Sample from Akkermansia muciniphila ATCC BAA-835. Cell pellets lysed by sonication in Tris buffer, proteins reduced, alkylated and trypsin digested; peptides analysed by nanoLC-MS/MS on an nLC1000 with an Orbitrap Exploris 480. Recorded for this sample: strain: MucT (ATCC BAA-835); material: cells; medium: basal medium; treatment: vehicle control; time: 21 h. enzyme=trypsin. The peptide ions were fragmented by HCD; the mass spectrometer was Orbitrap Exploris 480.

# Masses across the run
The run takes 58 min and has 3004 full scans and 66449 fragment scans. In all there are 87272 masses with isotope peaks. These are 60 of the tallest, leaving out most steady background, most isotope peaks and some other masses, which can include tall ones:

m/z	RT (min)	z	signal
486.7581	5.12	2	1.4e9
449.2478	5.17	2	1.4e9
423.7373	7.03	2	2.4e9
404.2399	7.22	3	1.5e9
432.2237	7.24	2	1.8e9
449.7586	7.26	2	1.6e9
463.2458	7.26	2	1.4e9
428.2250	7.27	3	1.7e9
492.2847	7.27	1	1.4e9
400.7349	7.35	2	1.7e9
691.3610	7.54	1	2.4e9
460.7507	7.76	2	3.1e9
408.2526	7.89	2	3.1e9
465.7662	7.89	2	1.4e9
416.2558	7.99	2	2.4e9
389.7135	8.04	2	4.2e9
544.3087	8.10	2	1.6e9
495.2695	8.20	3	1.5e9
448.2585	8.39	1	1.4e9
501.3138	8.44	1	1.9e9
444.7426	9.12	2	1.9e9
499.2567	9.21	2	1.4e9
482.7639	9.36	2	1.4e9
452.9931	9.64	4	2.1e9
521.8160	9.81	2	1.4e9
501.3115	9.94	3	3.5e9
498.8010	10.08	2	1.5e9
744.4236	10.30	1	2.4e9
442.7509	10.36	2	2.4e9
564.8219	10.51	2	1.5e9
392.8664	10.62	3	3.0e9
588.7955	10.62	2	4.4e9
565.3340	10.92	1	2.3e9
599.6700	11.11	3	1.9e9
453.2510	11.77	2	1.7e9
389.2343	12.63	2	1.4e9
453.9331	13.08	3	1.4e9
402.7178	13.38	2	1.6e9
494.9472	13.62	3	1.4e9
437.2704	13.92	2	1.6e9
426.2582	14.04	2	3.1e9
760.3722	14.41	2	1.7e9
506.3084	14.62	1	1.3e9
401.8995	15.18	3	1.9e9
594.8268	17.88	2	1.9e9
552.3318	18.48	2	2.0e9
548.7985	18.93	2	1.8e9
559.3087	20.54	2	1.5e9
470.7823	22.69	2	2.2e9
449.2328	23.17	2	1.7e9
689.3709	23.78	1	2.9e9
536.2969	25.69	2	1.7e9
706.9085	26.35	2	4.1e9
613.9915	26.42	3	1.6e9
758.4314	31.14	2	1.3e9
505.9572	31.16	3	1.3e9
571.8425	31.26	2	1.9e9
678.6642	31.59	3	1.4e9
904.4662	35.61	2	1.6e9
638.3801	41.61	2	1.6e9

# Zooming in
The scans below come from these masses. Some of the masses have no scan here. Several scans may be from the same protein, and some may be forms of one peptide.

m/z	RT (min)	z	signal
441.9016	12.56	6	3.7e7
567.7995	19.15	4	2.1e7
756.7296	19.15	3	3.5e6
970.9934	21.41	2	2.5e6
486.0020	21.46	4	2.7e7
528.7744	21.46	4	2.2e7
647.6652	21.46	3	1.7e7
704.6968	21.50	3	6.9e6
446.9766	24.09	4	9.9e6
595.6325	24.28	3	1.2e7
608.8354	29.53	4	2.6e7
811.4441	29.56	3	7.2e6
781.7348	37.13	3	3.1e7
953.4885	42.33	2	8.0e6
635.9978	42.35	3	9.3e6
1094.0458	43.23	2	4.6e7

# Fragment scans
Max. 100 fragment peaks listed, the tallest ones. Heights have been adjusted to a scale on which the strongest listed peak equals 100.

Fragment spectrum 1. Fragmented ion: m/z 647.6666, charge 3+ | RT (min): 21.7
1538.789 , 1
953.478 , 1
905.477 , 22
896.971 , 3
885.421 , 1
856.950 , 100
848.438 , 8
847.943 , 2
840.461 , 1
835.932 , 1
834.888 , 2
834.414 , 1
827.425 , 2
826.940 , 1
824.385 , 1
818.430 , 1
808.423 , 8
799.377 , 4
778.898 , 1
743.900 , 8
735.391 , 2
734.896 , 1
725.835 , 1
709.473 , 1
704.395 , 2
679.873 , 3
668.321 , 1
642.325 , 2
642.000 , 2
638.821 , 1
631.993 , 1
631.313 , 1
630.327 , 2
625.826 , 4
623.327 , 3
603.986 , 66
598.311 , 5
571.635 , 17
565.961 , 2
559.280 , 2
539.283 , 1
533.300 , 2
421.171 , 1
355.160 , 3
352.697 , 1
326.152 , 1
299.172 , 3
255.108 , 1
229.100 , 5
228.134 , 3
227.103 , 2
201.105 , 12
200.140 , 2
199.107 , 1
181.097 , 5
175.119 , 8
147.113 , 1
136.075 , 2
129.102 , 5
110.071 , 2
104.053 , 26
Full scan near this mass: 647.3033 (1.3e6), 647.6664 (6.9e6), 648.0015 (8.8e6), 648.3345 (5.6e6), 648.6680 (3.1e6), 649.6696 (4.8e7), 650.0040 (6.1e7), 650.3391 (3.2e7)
Putative peptide: MPPEQLKFHEELMRR (near certain, 99%)
Source protein: Thioredoxin domain (Amuc_1841, B2UN47)
Annotated peaks: y1 175.119; y5 704.395; y5^2 352.697; y8^2 559.280; y9^2 623.327; y10^2 679.873; y11^2 743.900; y12^2 808.423; y12^3 539.283; y13^2 856.950; y13^3 571.635; y14^2 905.477; y14^3 603.986; b2 229.100; b3 326.152; y11-H2O^2 734.896; y11-NH3^2 735.391; y13-H2O^2 847.943; y13-NH3^2 848.438; y14-NH3^2 896.971; b8-H2O 953.478; a2 201.105; int PE-CO 199.107; int PE 227.103; int PEQ 355.160; immonium M 104.053; immonium H 110.071

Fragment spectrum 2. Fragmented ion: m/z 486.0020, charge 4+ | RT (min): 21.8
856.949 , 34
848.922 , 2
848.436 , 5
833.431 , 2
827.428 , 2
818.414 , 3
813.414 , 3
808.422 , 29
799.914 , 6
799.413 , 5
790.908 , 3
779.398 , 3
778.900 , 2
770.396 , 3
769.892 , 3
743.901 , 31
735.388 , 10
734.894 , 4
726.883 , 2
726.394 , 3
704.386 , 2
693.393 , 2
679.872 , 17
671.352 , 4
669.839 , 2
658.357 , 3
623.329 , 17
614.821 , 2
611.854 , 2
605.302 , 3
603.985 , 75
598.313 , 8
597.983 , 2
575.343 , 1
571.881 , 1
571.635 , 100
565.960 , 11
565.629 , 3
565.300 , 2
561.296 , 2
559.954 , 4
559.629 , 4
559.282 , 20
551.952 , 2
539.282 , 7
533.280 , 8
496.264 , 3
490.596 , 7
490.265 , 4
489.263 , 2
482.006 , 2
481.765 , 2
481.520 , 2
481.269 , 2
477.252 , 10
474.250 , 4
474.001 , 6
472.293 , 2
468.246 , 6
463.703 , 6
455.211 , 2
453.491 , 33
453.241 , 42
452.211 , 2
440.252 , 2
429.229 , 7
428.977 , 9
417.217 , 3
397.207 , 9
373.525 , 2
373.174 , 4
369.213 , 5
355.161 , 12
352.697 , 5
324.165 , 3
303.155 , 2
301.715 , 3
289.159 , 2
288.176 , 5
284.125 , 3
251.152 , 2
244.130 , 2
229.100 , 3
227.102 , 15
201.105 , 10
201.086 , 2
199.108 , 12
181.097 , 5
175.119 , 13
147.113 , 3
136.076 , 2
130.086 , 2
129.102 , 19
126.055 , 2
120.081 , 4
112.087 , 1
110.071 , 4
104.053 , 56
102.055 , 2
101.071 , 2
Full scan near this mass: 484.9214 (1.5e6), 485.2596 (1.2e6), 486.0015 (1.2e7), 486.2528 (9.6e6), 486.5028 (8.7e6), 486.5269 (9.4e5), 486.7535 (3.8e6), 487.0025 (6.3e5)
Same neutral mass as scan 1, at another charge and at about the same time. Shared peaks include that scan's y9^2, y10^2, y11^2, y12^2, y12^3, y13^2, y13^3 and y14^3.
Putative peptide: MPPEQLKFHEELMRR (near certain, 99%)
Source protein: Thioredoxin domain (Amuc_1841, B2UN47)
Annotated peaks: y1 175.119; y4 575.343; y4^2 288.176; y5 704.386; y5^2 352.697; y6 833.431; y6^2 417.217; y7^3 324.165; y8^2 559.282; y9^2 623.329; y10^2 679.872; y11^2 743.901; y12^2 808.422; y12^3 539.282; y13^2 856.949; y13^3 571.635; y13^4 428.977; y14^3 603.985; y14^4 453.241; b2 229.100; y9-NH3^2 614.821; y10-NH3^2 671.352; y11-H2O^2 734.894; y11-NH3^2 735.388; y12-H2O^2 799.413; y12-NH3^2 799.914; y13-NH3^2 848.436; b8-H2O^2 477.252; a2 201.105; int PE-CO 199.108; int PE 227.102; int PEQ 355.161; int PPEQ 452.211; int PEQL 468.246; int PPEQL 565.300; int PPEQLK 693.393; immonium Q 101.071; immonium E 102.055; immonium M 104.053; immonium H 110.071; immonium R-NH3 112.087; immonium F 120.081; y13^4 M+1 429.229; y14^4 M+1 453.491

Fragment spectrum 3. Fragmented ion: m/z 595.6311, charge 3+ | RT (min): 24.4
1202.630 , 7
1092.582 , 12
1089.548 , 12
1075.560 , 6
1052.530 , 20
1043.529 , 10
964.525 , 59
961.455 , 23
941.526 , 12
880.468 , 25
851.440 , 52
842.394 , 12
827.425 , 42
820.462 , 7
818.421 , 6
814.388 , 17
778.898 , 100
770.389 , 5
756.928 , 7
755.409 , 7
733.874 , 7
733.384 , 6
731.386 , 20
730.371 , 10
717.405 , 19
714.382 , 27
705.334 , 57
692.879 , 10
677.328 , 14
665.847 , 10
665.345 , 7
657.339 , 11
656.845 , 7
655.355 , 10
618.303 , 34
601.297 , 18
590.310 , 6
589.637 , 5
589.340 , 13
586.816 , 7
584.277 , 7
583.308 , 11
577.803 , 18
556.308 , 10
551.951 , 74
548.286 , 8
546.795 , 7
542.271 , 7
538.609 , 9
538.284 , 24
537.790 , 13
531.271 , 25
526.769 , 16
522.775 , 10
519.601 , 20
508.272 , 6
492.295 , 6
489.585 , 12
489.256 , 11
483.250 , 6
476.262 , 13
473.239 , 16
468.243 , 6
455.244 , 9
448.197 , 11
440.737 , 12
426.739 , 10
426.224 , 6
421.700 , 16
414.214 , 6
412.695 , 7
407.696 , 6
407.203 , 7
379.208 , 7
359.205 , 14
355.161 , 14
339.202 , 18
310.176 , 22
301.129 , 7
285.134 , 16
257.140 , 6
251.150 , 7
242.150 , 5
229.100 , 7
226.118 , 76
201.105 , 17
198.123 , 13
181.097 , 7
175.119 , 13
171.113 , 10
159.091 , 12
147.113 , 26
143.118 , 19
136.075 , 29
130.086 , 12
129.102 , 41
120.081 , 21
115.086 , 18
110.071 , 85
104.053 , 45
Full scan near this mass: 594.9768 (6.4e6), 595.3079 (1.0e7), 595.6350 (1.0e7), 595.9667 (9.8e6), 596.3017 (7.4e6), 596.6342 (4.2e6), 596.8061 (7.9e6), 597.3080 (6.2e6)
Relative to scan 1, this peptide measures about 156.11 Da lighter. Recurring here: scan 1's b2 and y1. Shifted by that mass, divided by the ion's charge: that scan's y5 to 548.286 (y4 here), y11^2 to 665.847 (y10^2 here), y12^2 to 730.371 (y11^2 here), y13^2 to 778.898 (y12^2 here), y13^3 to 519.601 (y12^3 here).
Putative peptide: MPPEQLKFHEELMR (near certain, 99%)
Source protein: Thioredoxin domain (Amuc_1841, B2UN47)
Annotated peaks: y1 175.119; y4 548.286; y5 677.328; y6 814.388; y6^2 407.696; y7 961.455; y8 1089.548; y9 1202.630; y10^2 665.847; y11^2 730.371; y12^2 778.898; y12^3 519.601; y13^2 827.425; y13^3 551.951; b2 229.100; y10-H2O^2 656.845; y10-NH3^2 657.339; y12-NH3^2 770.389; y13-H2O^2 818.421; a2 201.105; int PEQ 355.161; int PEQL 468.243; int KFHE 542.271; immonium M 104.053; immonium H 110.071; immonium F 120.081
Looks chimeric with: AVFHYIPLHSSPAGMR [z=3] - b2 171.113; y5 531.271; b5 618.303; y7 705.334; b6 731.386; y8 842.394; b8 941.526; y10 1052.530

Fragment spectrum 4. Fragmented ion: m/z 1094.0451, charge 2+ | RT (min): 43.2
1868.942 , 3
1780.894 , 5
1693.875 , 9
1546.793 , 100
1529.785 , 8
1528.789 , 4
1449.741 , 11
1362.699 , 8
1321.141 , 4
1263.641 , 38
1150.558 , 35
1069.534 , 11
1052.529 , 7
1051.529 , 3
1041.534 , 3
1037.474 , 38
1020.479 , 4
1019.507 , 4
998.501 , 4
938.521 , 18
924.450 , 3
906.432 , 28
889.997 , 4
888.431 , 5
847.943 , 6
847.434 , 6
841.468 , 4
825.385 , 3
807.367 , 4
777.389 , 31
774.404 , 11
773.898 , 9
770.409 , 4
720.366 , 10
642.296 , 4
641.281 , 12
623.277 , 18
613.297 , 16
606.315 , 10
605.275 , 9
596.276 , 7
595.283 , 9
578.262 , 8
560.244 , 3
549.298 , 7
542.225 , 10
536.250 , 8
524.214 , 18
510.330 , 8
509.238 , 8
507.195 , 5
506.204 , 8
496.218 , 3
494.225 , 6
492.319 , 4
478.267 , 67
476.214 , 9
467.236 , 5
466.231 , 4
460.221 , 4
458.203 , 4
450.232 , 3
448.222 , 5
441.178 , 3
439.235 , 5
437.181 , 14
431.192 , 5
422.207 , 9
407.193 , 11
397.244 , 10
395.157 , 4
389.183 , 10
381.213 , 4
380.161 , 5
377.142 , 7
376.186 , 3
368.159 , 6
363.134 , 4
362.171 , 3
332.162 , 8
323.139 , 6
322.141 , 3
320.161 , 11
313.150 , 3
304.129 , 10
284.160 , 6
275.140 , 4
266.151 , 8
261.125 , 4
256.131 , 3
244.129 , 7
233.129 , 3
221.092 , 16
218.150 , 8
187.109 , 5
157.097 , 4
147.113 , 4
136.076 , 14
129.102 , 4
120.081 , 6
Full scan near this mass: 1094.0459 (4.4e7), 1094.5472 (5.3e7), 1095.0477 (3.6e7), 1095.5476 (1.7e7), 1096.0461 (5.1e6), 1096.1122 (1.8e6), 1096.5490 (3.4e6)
Putative peptide: YGVSSFPSVLLMEGNGAPYAK (near certain, 99%)
Source protein: Thioredoxin domain (Amuc_1841, B2UN47)
Annotated peaks: y1 147.113; y2 218.150; y3 381.213; y4 478.267; y5 549.298; y7 720.366; y8 777.389; y9 906.432; y10 1037.474; y11 1150.558; y12 1263.641; y13 1362.699; y14 1449.741; y15 1546.793; y15^2 773.898; y16 1693.875; y16^2 847.434; y17 1780.894; b2 221.092; b3 320.161; b4 407.193; b5 494.225; b8 825.385; b9 924.450; y1-H2O 129.102; y15-H2O 1528.789; b4-H2O 389.183; b5-H2O 476.214; b6-H2O 623.277; b8-H2O 807.367; a5 466.231; int GV 157.097; int VS 187.109; int PY-CO 233.129; int GVS 244.129; int PY 261.125; int PSV-H2O 266.151; int PSV 284.160; int SSF-H2O 304.129; int SSF 322.141; int SFP 332.162; int PSVL 397.244; int LMEG 431.192; int PSVLL 510.330; immonium F 120.081; immonium Y 136.076; y15^2 M+1 774.404; y16^2 M+1 847.943; y15-H2O M+1 1529.785

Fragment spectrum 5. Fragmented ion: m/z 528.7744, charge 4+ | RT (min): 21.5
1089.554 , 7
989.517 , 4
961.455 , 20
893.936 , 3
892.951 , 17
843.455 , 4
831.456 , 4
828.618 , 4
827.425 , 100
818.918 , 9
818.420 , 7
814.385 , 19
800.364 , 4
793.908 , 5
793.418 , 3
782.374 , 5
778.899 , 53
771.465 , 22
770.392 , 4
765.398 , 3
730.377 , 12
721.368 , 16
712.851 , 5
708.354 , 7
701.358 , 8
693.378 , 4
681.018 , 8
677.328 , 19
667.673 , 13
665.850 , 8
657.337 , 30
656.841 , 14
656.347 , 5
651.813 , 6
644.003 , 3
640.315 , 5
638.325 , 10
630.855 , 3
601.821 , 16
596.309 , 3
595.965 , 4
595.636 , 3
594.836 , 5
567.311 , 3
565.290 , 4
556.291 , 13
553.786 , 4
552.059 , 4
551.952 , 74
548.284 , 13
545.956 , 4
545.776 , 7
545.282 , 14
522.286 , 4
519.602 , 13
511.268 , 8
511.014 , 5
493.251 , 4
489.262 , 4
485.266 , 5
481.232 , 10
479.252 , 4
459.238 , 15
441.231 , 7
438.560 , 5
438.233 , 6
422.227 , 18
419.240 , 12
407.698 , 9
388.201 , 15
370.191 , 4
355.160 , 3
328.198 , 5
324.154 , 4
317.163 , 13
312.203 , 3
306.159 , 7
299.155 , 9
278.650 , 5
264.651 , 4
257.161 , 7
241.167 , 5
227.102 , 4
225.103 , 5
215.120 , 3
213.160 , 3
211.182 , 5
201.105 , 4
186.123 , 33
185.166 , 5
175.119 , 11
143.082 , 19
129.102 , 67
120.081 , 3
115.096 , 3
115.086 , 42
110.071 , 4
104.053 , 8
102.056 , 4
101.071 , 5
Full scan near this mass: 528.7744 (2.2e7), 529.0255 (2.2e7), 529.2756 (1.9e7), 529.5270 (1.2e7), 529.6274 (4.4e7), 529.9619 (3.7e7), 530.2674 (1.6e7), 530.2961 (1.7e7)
Relative to scan 3, the neutral mass is about 327.20 Da heavier. Shared peaks include scan 3's y7, y8, y10^2, y11^2, y12^2, y12^3, y13^2 and y13^3. Shifted by that mass: that scan's b2 to 556.291 (b6 here).
Putative peptide: AAGKMPPEQLKFHEELMR (near certain, 99%)
Source protein: Thioredoxin domain (Amuc_1841, B2UN47)
Annotated peaks: y1 175.119; y2 306.159; y3 419.240; y4 548.284; y5 677.328; y6 814.385; y6^2 407.698; y7 961.455; y7^2 481.232; y8 1089.554; y8^2 545.282; y9^2 601.821; y10^2 665.850; y11^2 730.377; y12^2 778.899; y12^3 519.602; y13^2 827.425; y13^3 551.952; y14^2 892.951; y14^3 595.636; y15^3 638.325; y16^3 657.337; y17^3 681.018; y17^4 511.014; b2 143.082; b4 328.198; b5 459.238; b6 556.291; b6^2 278.650; b13^3 479.252; b15^3 565.290; y10-H2O^2 656.841; y11-H2O^2 721.368; y12-NH3^2 770.392; y13-H2O^2 818.420; y13-NH3^2 818.918; b5-H2O 441.231; b11-H2O^2 567.311; a2 115.086; int GK 186.123; int PE 227.102; int AGK 257.161; int GKM 317.163; int PPE 324.154; int PEQ 355.160; int AGKM 388.201; immonium Q 101.071; immonium E 102.056; immonium M 104.053; immonium H 110.071; immonium F 120.081; y17^4 M+1 511.268; y14^3 M+1 595.965

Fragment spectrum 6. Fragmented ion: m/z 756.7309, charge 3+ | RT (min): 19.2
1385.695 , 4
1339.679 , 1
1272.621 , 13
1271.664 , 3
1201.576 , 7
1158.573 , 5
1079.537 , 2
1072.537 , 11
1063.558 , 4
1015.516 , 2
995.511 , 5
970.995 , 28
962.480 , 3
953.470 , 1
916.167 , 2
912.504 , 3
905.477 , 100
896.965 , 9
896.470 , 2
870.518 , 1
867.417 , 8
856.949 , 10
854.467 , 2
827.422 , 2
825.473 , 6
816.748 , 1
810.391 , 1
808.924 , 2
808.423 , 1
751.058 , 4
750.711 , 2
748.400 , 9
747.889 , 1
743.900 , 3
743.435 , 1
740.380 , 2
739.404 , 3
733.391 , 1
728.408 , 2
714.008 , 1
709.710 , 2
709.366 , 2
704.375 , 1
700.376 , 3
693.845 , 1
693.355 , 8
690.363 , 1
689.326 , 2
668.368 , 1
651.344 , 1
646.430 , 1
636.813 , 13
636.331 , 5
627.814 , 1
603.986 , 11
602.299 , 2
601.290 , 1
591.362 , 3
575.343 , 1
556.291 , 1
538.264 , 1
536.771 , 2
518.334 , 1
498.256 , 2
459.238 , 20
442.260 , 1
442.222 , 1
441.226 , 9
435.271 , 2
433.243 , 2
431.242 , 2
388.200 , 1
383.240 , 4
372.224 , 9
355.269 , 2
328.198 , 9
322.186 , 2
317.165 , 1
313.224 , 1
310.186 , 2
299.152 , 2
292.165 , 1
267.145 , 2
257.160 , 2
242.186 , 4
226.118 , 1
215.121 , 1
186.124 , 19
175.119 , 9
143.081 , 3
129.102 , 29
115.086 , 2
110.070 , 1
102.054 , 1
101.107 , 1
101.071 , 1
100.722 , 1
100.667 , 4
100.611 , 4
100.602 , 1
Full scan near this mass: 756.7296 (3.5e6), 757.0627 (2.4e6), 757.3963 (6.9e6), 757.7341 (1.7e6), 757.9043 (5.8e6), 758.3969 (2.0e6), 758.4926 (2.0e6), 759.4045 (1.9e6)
Relative to scan 5, this peptide measures about 156.10 Da heavier. Recurring here: scan 5's b2, b4, b5, b6 and y1. Moved by the same mass, divided by the ion's charge: scan 5's y3 to 575.343 (y4 here), y10^2 to 743.900 (y11^2 here), y11^2 to 808.423 (y12^2 here), y12^2 to 856.949 (y13^2 here), y13^2 to 905.477 (y14^2 here).
Putative peptide: AAGKMPPEQLKFHEELMRR (near certain, 99%)
Source protein: Thioredoxin domain (Amuc_1841, B2UN47)
Annotated peaks: y1 175.119; y4 575.343; y11^2 743.900; y12^2 808.423; y13^2 856.949; y14^2 905.477; y15^2 970.995; y16^3 690.363; y17^2 1063.558; y17^3 709.366; b2 143.081; b4 328.198; b5 459.238; b6 556.291; y7-NH3 953.470; y14-H2O^2 896.470; y14-NH3^2 896.965; y15-NH3^2 962.480; b4-H2O 310.186; b5-H2O 441.226; a2 115.086; a5 431.242; prec-NH3^3 751.058; int GK 186.124; int AGK 257.160; int GKM 317.165; int AGKM 388.200; immonium Q 101.071; immonium K 101.107; immonium E 102.054; immonium H 110.070; y12^2 M+1 808.924
Looks chimeric with: KLAEGCSPHGVIFR [z=2] - b2 242.186; b3 313.224; y2 322.186; y3 435.271; y5 591.362; b6 602.299; b7 689.326; y7 825.473; y8 912.504; y9 1015.516; y10 1072.537; b11 1079.537; y11 1201.576; y12 1272.621; b13 1339.679; y13 1385.695

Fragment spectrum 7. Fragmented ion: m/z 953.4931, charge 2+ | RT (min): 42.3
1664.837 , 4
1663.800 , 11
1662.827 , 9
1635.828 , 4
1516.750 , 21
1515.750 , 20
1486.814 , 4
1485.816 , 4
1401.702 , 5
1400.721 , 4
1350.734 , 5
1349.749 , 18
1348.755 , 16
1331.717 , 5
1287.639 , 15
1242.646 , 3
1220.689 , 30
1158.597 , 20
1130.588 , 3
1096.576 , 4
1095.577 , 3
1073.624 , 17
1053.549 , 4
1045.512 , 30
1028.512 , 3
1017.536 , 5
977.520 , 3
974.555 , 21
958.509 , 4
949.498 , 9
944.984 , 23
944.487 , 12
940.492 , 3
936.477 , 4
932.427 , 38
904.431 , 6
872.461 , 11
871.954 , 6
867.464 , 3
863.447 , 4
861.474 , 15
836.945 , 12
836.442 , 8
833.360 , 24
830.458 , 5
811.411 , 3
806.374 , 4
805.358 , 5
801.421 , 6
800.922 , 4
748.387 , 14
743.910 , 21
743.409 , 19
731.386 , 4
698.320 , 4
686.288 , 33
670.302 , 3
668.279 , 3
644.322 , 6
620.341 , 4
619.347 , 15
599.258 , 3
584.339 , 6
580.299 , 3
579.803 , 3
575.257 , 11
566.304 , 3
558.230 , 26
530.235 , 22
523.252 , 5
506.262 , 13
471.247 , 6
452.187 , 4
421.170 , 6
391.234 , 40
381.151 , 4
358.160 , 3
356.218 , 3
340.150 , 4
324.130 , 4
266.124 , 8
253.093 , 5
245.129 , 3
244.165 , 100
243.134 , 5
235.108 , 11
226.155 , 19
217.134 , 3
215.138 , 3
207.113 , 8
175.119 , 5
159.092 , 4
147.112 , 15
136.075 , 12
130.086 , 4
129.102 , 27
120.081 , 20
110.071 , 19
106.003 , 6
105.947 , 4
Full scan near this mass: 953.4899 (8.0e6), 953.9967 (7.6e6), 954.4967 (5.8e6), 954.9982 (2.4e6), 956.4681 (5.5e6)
Putative peptide: YAADHQFVLLELDFPK (near certain, 99%)
Source protein: Thioredoxin domain (Amuc_1841, B2UN47)
Annotated peaks: y1 147.112; y2 244.165; y3 391.234; y4 506.262; y5 619.347; y6 748.387; y7 861.474; y8 974.555; y9 1073.624; y10 1220.689; y11 1348.755; y12 1485.816; y12^2 743.409; y13^2 800.922; y14^2 836.442; y15^2 871.954; b2 235.108; b4 421.170; b5 558.230; b6 686.288; b7 833.360; b8 932.427; b9 1045.512; b10 1158.597; b10^2 579.803; b11 1287.639; b11^2 644.322; b12 1400.721; b13 1515.750; b14 1662.827; y1-H2O 129.102; y1-NH3 130.086; y2-H2O 226.155; y11-NH3 1331.717; y15-NH3^2 863.447; b6-H2O 668.279; a2 207.113; a5 530.235; a7 805.358; a8 904.431; prec-H2O^2 944.487; prec-NH3^2 944.984; int LE-CO 215.138; int FP-CO 217.134; int LE 243.134; int FP 245.129; int DH 253.093; int HQ 266.124; int ADH 324.130; int ELD-H2O 340.150; int LLE 356.218; int ELD 358.160; int DHQ 381.151; int ADHQ 452.187; int LELD 471.247; immonium H 110.071; immonium F 120.081; immonium Y 136.075; y12^2 M+1 743.910; y13^2 M+1 801.421; y14^2 M+1 836.945; y15^2 M+1 872.461; y11 M+1 1349.749; y12 M+1 1486.814; b13 M+1 1516.750

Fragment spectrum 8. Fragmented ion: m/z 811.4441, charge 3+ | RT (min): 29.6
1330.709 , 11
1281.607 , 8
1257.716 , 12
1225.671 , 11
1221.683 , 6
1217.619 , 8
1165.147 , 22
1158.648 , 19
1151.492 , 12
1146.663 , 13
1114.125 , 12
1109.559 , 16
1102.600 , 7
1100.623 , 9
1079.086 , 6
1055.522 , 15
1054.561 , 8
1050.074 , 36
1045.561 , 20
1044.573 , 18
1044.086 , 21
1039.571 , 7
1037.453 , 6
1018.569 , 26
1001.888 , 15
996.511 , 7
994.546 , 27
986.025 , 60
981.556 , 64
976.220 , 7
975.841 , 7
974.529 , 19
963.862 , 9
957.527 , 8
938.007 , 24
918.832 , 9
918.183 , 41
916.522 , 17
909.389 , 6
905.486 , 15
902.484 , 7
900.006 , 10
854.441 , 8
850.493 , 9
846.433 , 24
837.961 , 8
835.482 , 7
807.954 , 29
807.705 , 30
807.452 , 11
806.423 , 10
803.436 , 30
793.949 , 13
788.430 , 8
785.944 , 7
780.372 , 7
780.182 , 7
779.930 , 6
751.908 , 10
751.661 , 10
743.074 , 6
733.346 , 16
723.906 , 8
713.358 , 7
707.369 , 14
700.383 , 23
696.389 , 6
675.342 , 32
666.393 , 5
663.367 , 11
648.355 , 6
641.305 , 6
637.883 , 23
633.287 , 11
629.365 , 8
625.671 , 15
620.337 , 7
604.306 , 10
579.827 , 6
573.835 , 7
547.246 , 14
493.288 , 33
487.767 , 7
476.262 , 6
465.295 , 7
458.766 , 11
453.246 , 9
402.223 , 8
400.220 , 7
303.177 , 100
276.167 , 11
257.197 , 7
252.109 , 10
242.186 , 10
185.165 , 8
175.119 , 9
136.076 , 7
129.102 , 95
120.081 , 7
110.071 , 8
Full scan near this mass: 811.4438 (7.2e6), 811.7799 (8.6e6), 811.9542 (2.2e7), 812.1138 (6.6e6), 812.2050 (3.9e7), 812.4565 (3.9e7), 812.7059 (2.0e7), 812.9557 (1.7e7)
Putative peptide: IVGATRTPEEYLKKLEAAGETR (very likely, 90%)
Source protein: Thioredoxin domain (Amuc_1841, B2UN47)
Annotated peaks: y1 175.119; y2 276.167; y6 604.306; y7 733.346; y8 846.433; y9 974.529; y9^2 487.767; b10 1054.561; b11 1217.619; b12 1330.709; b14^2 793.949; b15^2 850.493; b20^2 1079.086; a2 185.165; a3 242.186; immonium Y 136.076

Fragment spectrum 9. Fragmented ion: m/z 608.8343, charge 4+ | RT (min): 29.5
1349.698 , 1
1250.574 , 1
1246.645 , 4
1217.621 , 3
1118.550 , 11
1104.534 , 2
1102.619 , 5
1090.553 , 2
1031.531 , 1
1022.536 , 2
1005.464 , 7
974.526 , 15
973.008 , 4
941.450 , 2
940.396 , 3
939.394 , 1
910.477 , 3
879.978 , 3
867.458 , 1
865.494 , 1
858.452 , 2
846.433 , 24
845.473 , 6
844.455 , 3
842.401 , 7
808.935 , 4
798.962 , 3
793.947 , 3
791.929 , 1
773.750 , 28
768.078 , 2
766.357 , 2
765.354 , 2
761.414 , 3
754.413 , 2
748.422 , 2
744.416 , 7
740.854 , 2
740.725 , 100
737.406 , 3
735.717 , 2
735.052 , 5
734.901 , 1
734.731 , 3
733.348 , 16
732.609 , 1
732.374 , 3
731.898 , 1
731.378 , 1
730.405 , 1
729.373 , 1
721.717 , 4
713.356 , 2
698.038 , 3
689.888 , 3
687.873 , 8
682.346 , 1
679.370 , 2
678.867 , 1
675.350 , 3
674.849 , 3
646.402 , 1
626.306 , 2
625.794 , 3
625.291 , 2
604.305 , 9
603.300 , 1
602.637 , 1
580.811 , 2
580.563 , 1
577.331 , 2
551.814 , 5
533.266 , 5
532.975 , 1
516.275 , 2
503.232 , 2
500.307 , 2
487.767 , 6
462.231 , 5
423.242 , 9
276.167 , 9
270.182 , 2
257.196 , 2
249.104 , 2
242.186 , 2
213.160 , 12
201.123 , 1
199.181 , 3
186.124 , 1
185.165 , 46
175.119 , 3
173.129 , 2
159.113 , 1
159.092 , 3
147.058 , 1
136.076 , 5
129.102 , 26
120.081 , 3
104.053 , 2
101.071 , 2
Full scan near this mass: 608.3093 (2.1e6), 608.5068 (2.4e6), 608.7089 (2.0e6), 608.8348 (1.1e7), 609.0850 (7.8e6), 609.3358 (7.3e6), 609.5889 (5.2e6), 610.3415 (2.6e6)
The same neutral mass as scan 8, at another charge and at about the same time. Recurring here: that scan's b14^2, y1, y2, y6, y7, y8, y9 and y9^2.
Putative peptide: IVGATRTPEEYLKKLEAAGETR (near certain, 99%)
Source protein: Thioredoxin domain (Amuc_1841, B2UN47)
Annotated peaks: y1 175.119; y2 276.167; y4 462.231; y5 533.266; y6 604.305; y7 733.348; y8 846.433; y9 974.526; y9^2 487.767; y10 1102.619; y10^2 551.814; y12^2 689.888; y13^2 754.413; y15^2 867.458; y18^3 698.038; y19^3 721.717; y20^3 740.725; y21^3 773.750; y21^4 580.563; b2 213.160; b3 270.182; b11 1217.621; b14^2 793.947; y15-H2O^2 858.452; a2 185.165; a3 242.186; int KK 257.196; immonium Y 136.076; y21^4 M+1 580.811

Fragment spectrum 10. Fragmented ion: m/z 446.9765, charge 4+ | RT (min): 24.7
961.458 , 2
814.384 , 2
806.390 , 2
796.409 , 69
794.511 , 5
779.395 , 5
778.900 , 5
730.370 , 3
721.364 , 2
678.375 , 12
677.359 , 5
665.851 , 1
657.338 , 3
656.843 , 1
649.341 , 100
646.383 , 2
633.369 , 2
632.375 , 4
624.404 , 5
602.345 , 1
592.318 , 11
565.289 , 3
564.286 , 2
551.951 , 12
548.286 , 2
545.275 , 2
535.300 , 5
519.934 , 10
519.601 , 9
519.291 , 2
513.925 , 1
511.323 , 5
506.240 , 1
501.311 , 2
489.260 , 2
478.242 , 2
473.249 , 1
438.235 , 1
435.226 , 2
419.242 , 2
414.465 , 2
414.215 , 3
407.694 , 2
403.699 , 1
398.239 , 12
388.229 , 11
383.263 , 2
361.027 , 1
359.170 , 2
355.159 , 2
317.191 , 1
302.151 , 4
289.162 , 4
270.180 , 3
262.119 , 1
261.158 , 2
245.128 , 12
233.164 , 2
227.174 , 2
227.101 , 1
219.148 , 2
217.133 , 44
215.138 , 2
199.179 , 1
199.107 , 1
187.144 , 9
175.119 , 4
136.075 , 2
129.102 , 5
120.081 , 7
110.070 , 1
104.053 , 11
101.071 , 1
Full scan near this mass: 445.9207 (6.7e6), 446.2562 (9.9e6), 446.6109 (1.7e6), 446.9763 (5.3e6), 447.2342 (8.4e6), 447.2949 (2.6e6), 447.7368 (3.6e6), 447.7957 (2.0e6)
Same neutral mass as scan 3, in a different charge state and at about the same time. Shared peaks include scan 3's y6, y6^2, y7, y10^2, y11^2, y12^2, y12^3 and y13^3.
Putative peptide: MPPEQLKFHEELMR (very likely, 90%)
Source protein: Thioredoxin domain (Amuc_1841, B2UN47)
Annotated peaks: y1 175.119; y3 419.242; y4 548.286; y6 814.384; y6^2 407.694; y7 961.458; y8^2 545.275; y10^2 665.851; y11^2 730.370; y12^2 778.900; y12^3 519.601; y13^3 551.951; y13^4 414.215; y10-H2O^2 656.843; y10-NH3^2 657.338; y11-H2O^2 721.364; immonium Q 101.071; immonium M 104.053; immonium H 110.070; immonium F 120.081; y13^4 M+1 414.465; y12^3 M+1 519.934; y12^2 M+1 779.395

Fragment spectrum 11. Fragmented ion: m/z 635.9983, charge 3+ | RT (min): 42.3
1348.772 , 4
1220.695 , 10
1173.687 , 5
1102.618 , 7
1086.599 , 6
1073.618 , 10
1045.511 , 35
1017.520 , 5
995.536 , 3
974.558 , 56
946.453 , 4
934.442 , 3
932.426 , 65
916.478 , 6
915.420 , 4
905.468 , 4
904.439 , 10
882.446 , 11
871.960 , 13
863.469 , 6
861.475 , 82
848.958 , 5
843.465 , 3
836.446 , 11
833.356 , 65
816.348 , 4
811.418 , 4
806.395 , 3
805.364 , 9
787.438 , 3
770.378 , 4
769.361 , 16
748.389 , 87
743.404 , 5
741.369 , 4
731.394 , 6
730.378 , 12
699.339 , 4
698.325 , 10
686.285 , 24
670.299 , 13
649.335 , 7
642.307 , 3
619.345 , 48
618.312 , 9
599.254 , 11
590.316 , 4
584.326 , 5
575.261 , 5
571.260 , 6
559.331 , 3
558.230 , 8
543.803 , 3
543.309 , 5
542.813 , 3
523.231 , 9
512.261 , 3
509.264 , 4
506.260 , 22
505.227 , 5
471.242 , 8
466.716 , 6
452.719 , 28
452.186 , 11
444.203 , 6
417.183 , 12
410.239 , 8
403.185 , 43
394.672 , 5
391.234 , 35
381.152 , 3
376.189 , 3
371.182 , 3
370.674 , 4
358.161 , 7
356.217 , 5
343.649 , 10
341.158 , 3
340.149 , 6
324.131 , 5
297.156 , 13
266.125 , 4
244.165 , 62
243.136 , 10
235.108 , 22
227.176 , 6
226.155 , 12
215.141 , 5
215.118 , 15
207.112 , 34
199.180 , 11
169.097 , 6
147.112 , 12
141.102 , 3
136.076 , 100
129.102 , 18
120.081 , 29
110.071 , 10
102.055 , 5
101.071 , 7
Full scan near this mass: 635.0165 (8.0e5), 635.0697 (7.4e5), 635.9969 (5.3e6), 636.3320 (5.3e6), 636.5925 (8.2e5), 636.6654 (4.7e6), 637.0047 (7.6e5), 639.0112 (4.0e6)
Same neutral mass as scan 7, at another charge and at about the same time. Recurring here: that scan's y6, y7, y8, y9, y10, y12^2, y14^2 and y15^2.
Putative peptide: YAADHQFVLLELDFPK (near certain, 99%)
Source protein: Thioredoxin domain (Amuc_1841, B2UN47)
Annotated peaks: y1 147.112; y2 244.165; y3 391.234; y4 506.260; y5 619.345; y6 748.389; y7 861.475; y8 974.558; y9 1073.618; y10 1220.695; y12^2 743.404; y14^2 836.446; y15^2 871.960; b2 235.108; b5 558.230; b6 686.285; b6^2 343.649; b7 833.356; b7^2 417.183; b8 932.426; b8^2 466.716; b9 1045.511; y1-H2O 129.102; y2-H2O 226.155; y6-H2O 730.378; y7-H2O 843.465; a2 207.112; a7 805.364; a9 1017.520; int LL-CO 199.180; int LE-CO 215.141; int LL 227.176; int LE 243.136; int HQ 266.125; int ADH 324.131; int ELD-H2O 340.149; int LLE 356.217; int ELD 358.161; int LDF 376.189; int DHQ 381.152; int ADHQ 452.186; int LELD 471.242; int ELDF 505.227; int HQFV 512.261; immonium Q 101.071; immonium E 102.055; immonium H 110.071; immonium F 120.081; immonium Y 136.076

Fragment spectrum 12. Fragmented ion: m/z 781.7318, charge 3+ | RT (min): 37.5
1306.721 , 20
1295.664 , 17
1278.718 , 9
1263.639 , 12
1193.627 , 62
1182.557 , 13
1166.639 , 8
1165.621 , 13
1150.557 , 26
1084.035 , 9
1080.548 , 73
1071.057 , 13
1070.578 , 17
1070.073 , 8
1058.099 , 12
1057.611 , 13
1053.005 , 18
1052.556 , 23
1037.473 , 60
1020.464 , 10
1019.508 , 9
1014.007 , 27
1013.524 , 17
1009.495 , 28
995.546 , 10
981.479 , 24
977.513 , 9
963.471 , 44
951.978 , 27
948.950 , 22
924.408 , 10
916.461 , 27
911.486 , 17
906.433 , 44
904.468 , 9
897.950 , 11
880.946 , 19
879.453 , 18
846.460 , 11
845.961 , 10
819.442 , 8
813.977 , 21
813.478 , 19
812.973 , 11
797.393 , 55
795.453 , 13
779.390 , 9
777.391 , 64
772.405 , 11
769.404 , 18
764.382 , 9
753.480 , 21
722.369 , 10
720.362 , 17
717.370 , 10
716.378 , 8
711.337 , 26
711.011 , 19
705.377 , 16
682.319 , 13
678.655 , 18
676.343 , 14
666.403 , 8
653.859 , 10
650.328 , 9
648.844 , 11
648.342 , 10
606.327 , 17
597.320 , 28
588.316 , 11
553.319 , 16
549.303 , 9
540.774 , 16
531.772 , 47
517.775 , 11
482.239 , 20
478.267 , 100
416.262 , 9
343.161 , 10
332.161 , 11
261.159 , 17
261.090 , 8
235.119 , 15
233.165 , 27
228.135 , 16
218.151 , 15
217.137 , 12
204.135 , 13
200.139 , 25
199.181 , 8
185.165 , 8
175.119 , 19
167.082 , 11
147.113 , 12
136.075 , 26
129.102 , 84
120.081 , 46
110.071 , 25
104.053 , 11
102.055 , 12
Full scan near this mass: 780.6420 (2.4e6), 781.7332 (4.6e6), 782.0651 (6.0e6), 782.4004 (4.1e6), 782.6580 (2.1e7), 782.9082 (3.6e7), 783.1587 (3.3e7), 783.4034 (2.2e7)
Compared with scan 4, this peptide measures about 156.10 Da heavier. Recurring here: that scan's y4, y5, y7, y8, y9, y10, y11 and y12. Shifted by that mass: that scan's b5 to 650.328 (b6 here), b8 to 981.479 (b9 here), b9 to 1080.548 (b10 here).
Putative peptide: RYGVSSFPSVLLMEGNGAPYAK (near certain, 99%)
Source protein: Thioredoxin domain (Amuc_1841, B2UN47)
Annotated peaks: y1 147.113; y2 218.151; y4 478.267; y5 549.303; y6 606.327; y7 720.362; y8 777.391; y9 906.433; y10 1037.473; y11 1150.557; y12 1263.639; b6 650.328; b7 797.393; b9 981.479; b10 1080.548; b10^2 540.774; b11 1193.627; b11^2 597.320; b12 1306.721; b12^2 653.859; b17^2 897.950; y1-H2O 129.102; y2-H2O 200.139; b7-H2O 779.390; b9-H2O 963.471; b9-H2O^2 482.239; b10-H2O^2 531.772; b11-H2O^2 588.316; a7 769.404; a10 1052.556; a12 1278.718; int ME 261.090; int SFP 332.161; immonium E 102.055; immonium M 104.053; immonium F 120.081; immonium Y 136.075
Looks chimeric with: LFESEVVEIGDQTVEIHGIAR [z=3] - y1 175.119; b2 261.159; y4 416.262; y5 553.319; y6 666.403; y7 795.453; y12 1295.664

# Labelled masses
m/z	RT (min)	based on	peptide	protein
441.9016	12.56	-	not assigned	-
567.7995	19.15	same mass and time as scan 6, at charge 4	AAGKMPPEQLKFHEELMRR	Thioredoxin domain (B2UN47)
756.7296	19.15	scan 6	AAGKMPPEQLKFHEELMRR	Thioredoxin domain (B2UN47)
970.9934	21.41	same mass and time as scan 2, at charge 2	MPPEQLKFHEELMRR	Thioredoxin domain (B2UN47)
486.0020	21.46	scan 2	MPPEQLKFHEELMRR	Thioredoxin domain (B2UN47)
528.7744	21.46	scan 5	AAGKMPPEQLKFHEELMR	Thioredoxin domain (B2UN47)
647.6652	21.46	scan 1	MPPEQLKFHEELMRR	Thioredoxin domain (B2UN47)
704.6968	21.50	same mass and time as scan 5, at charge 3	AAGKMPPEQLKFHEELMR	Thioredoxin domain (B2UN47)
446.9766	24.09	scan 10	MPPEQLKFHEELMR	Thioredoxin domain (B2UN47)
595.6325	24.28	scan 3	MPPEQLKFHEELMR	Thioredoxin domain (B2UN47)
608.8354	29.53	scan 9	IVGATRTPEEYLKKLEAAGETR	Thioredoxin domain (B2UN47)
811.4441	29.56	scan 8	IVGATRTPEEYLKKLEAAGETR	Thioredoxin domain (B2UN47)
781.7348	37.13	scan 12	RYGVSSFPSVLLMEGNGAPYAK	Thioredoxin domain (B2UN47)
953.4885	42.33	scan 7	YAADHQFVLLELDFPK	Thioredoxin domain (B2UN47)
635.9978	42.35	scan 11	YAADHQFVLLELDFPK	Thioredoxin domain (B2UN47)
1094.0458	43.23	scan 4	YGVSSFPSVLLMEGNGAPYAK	Thioredoxin domain (B2UN47)

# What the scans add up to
- Scans 1, 2, 3, 4, 5, 6, 7, 8, 9, 10, 11 and 12: 8 peptides of Thioredoxin domain (Amuc_1841, B2UN47). These scans cover residues 73-150 of its 314 residues.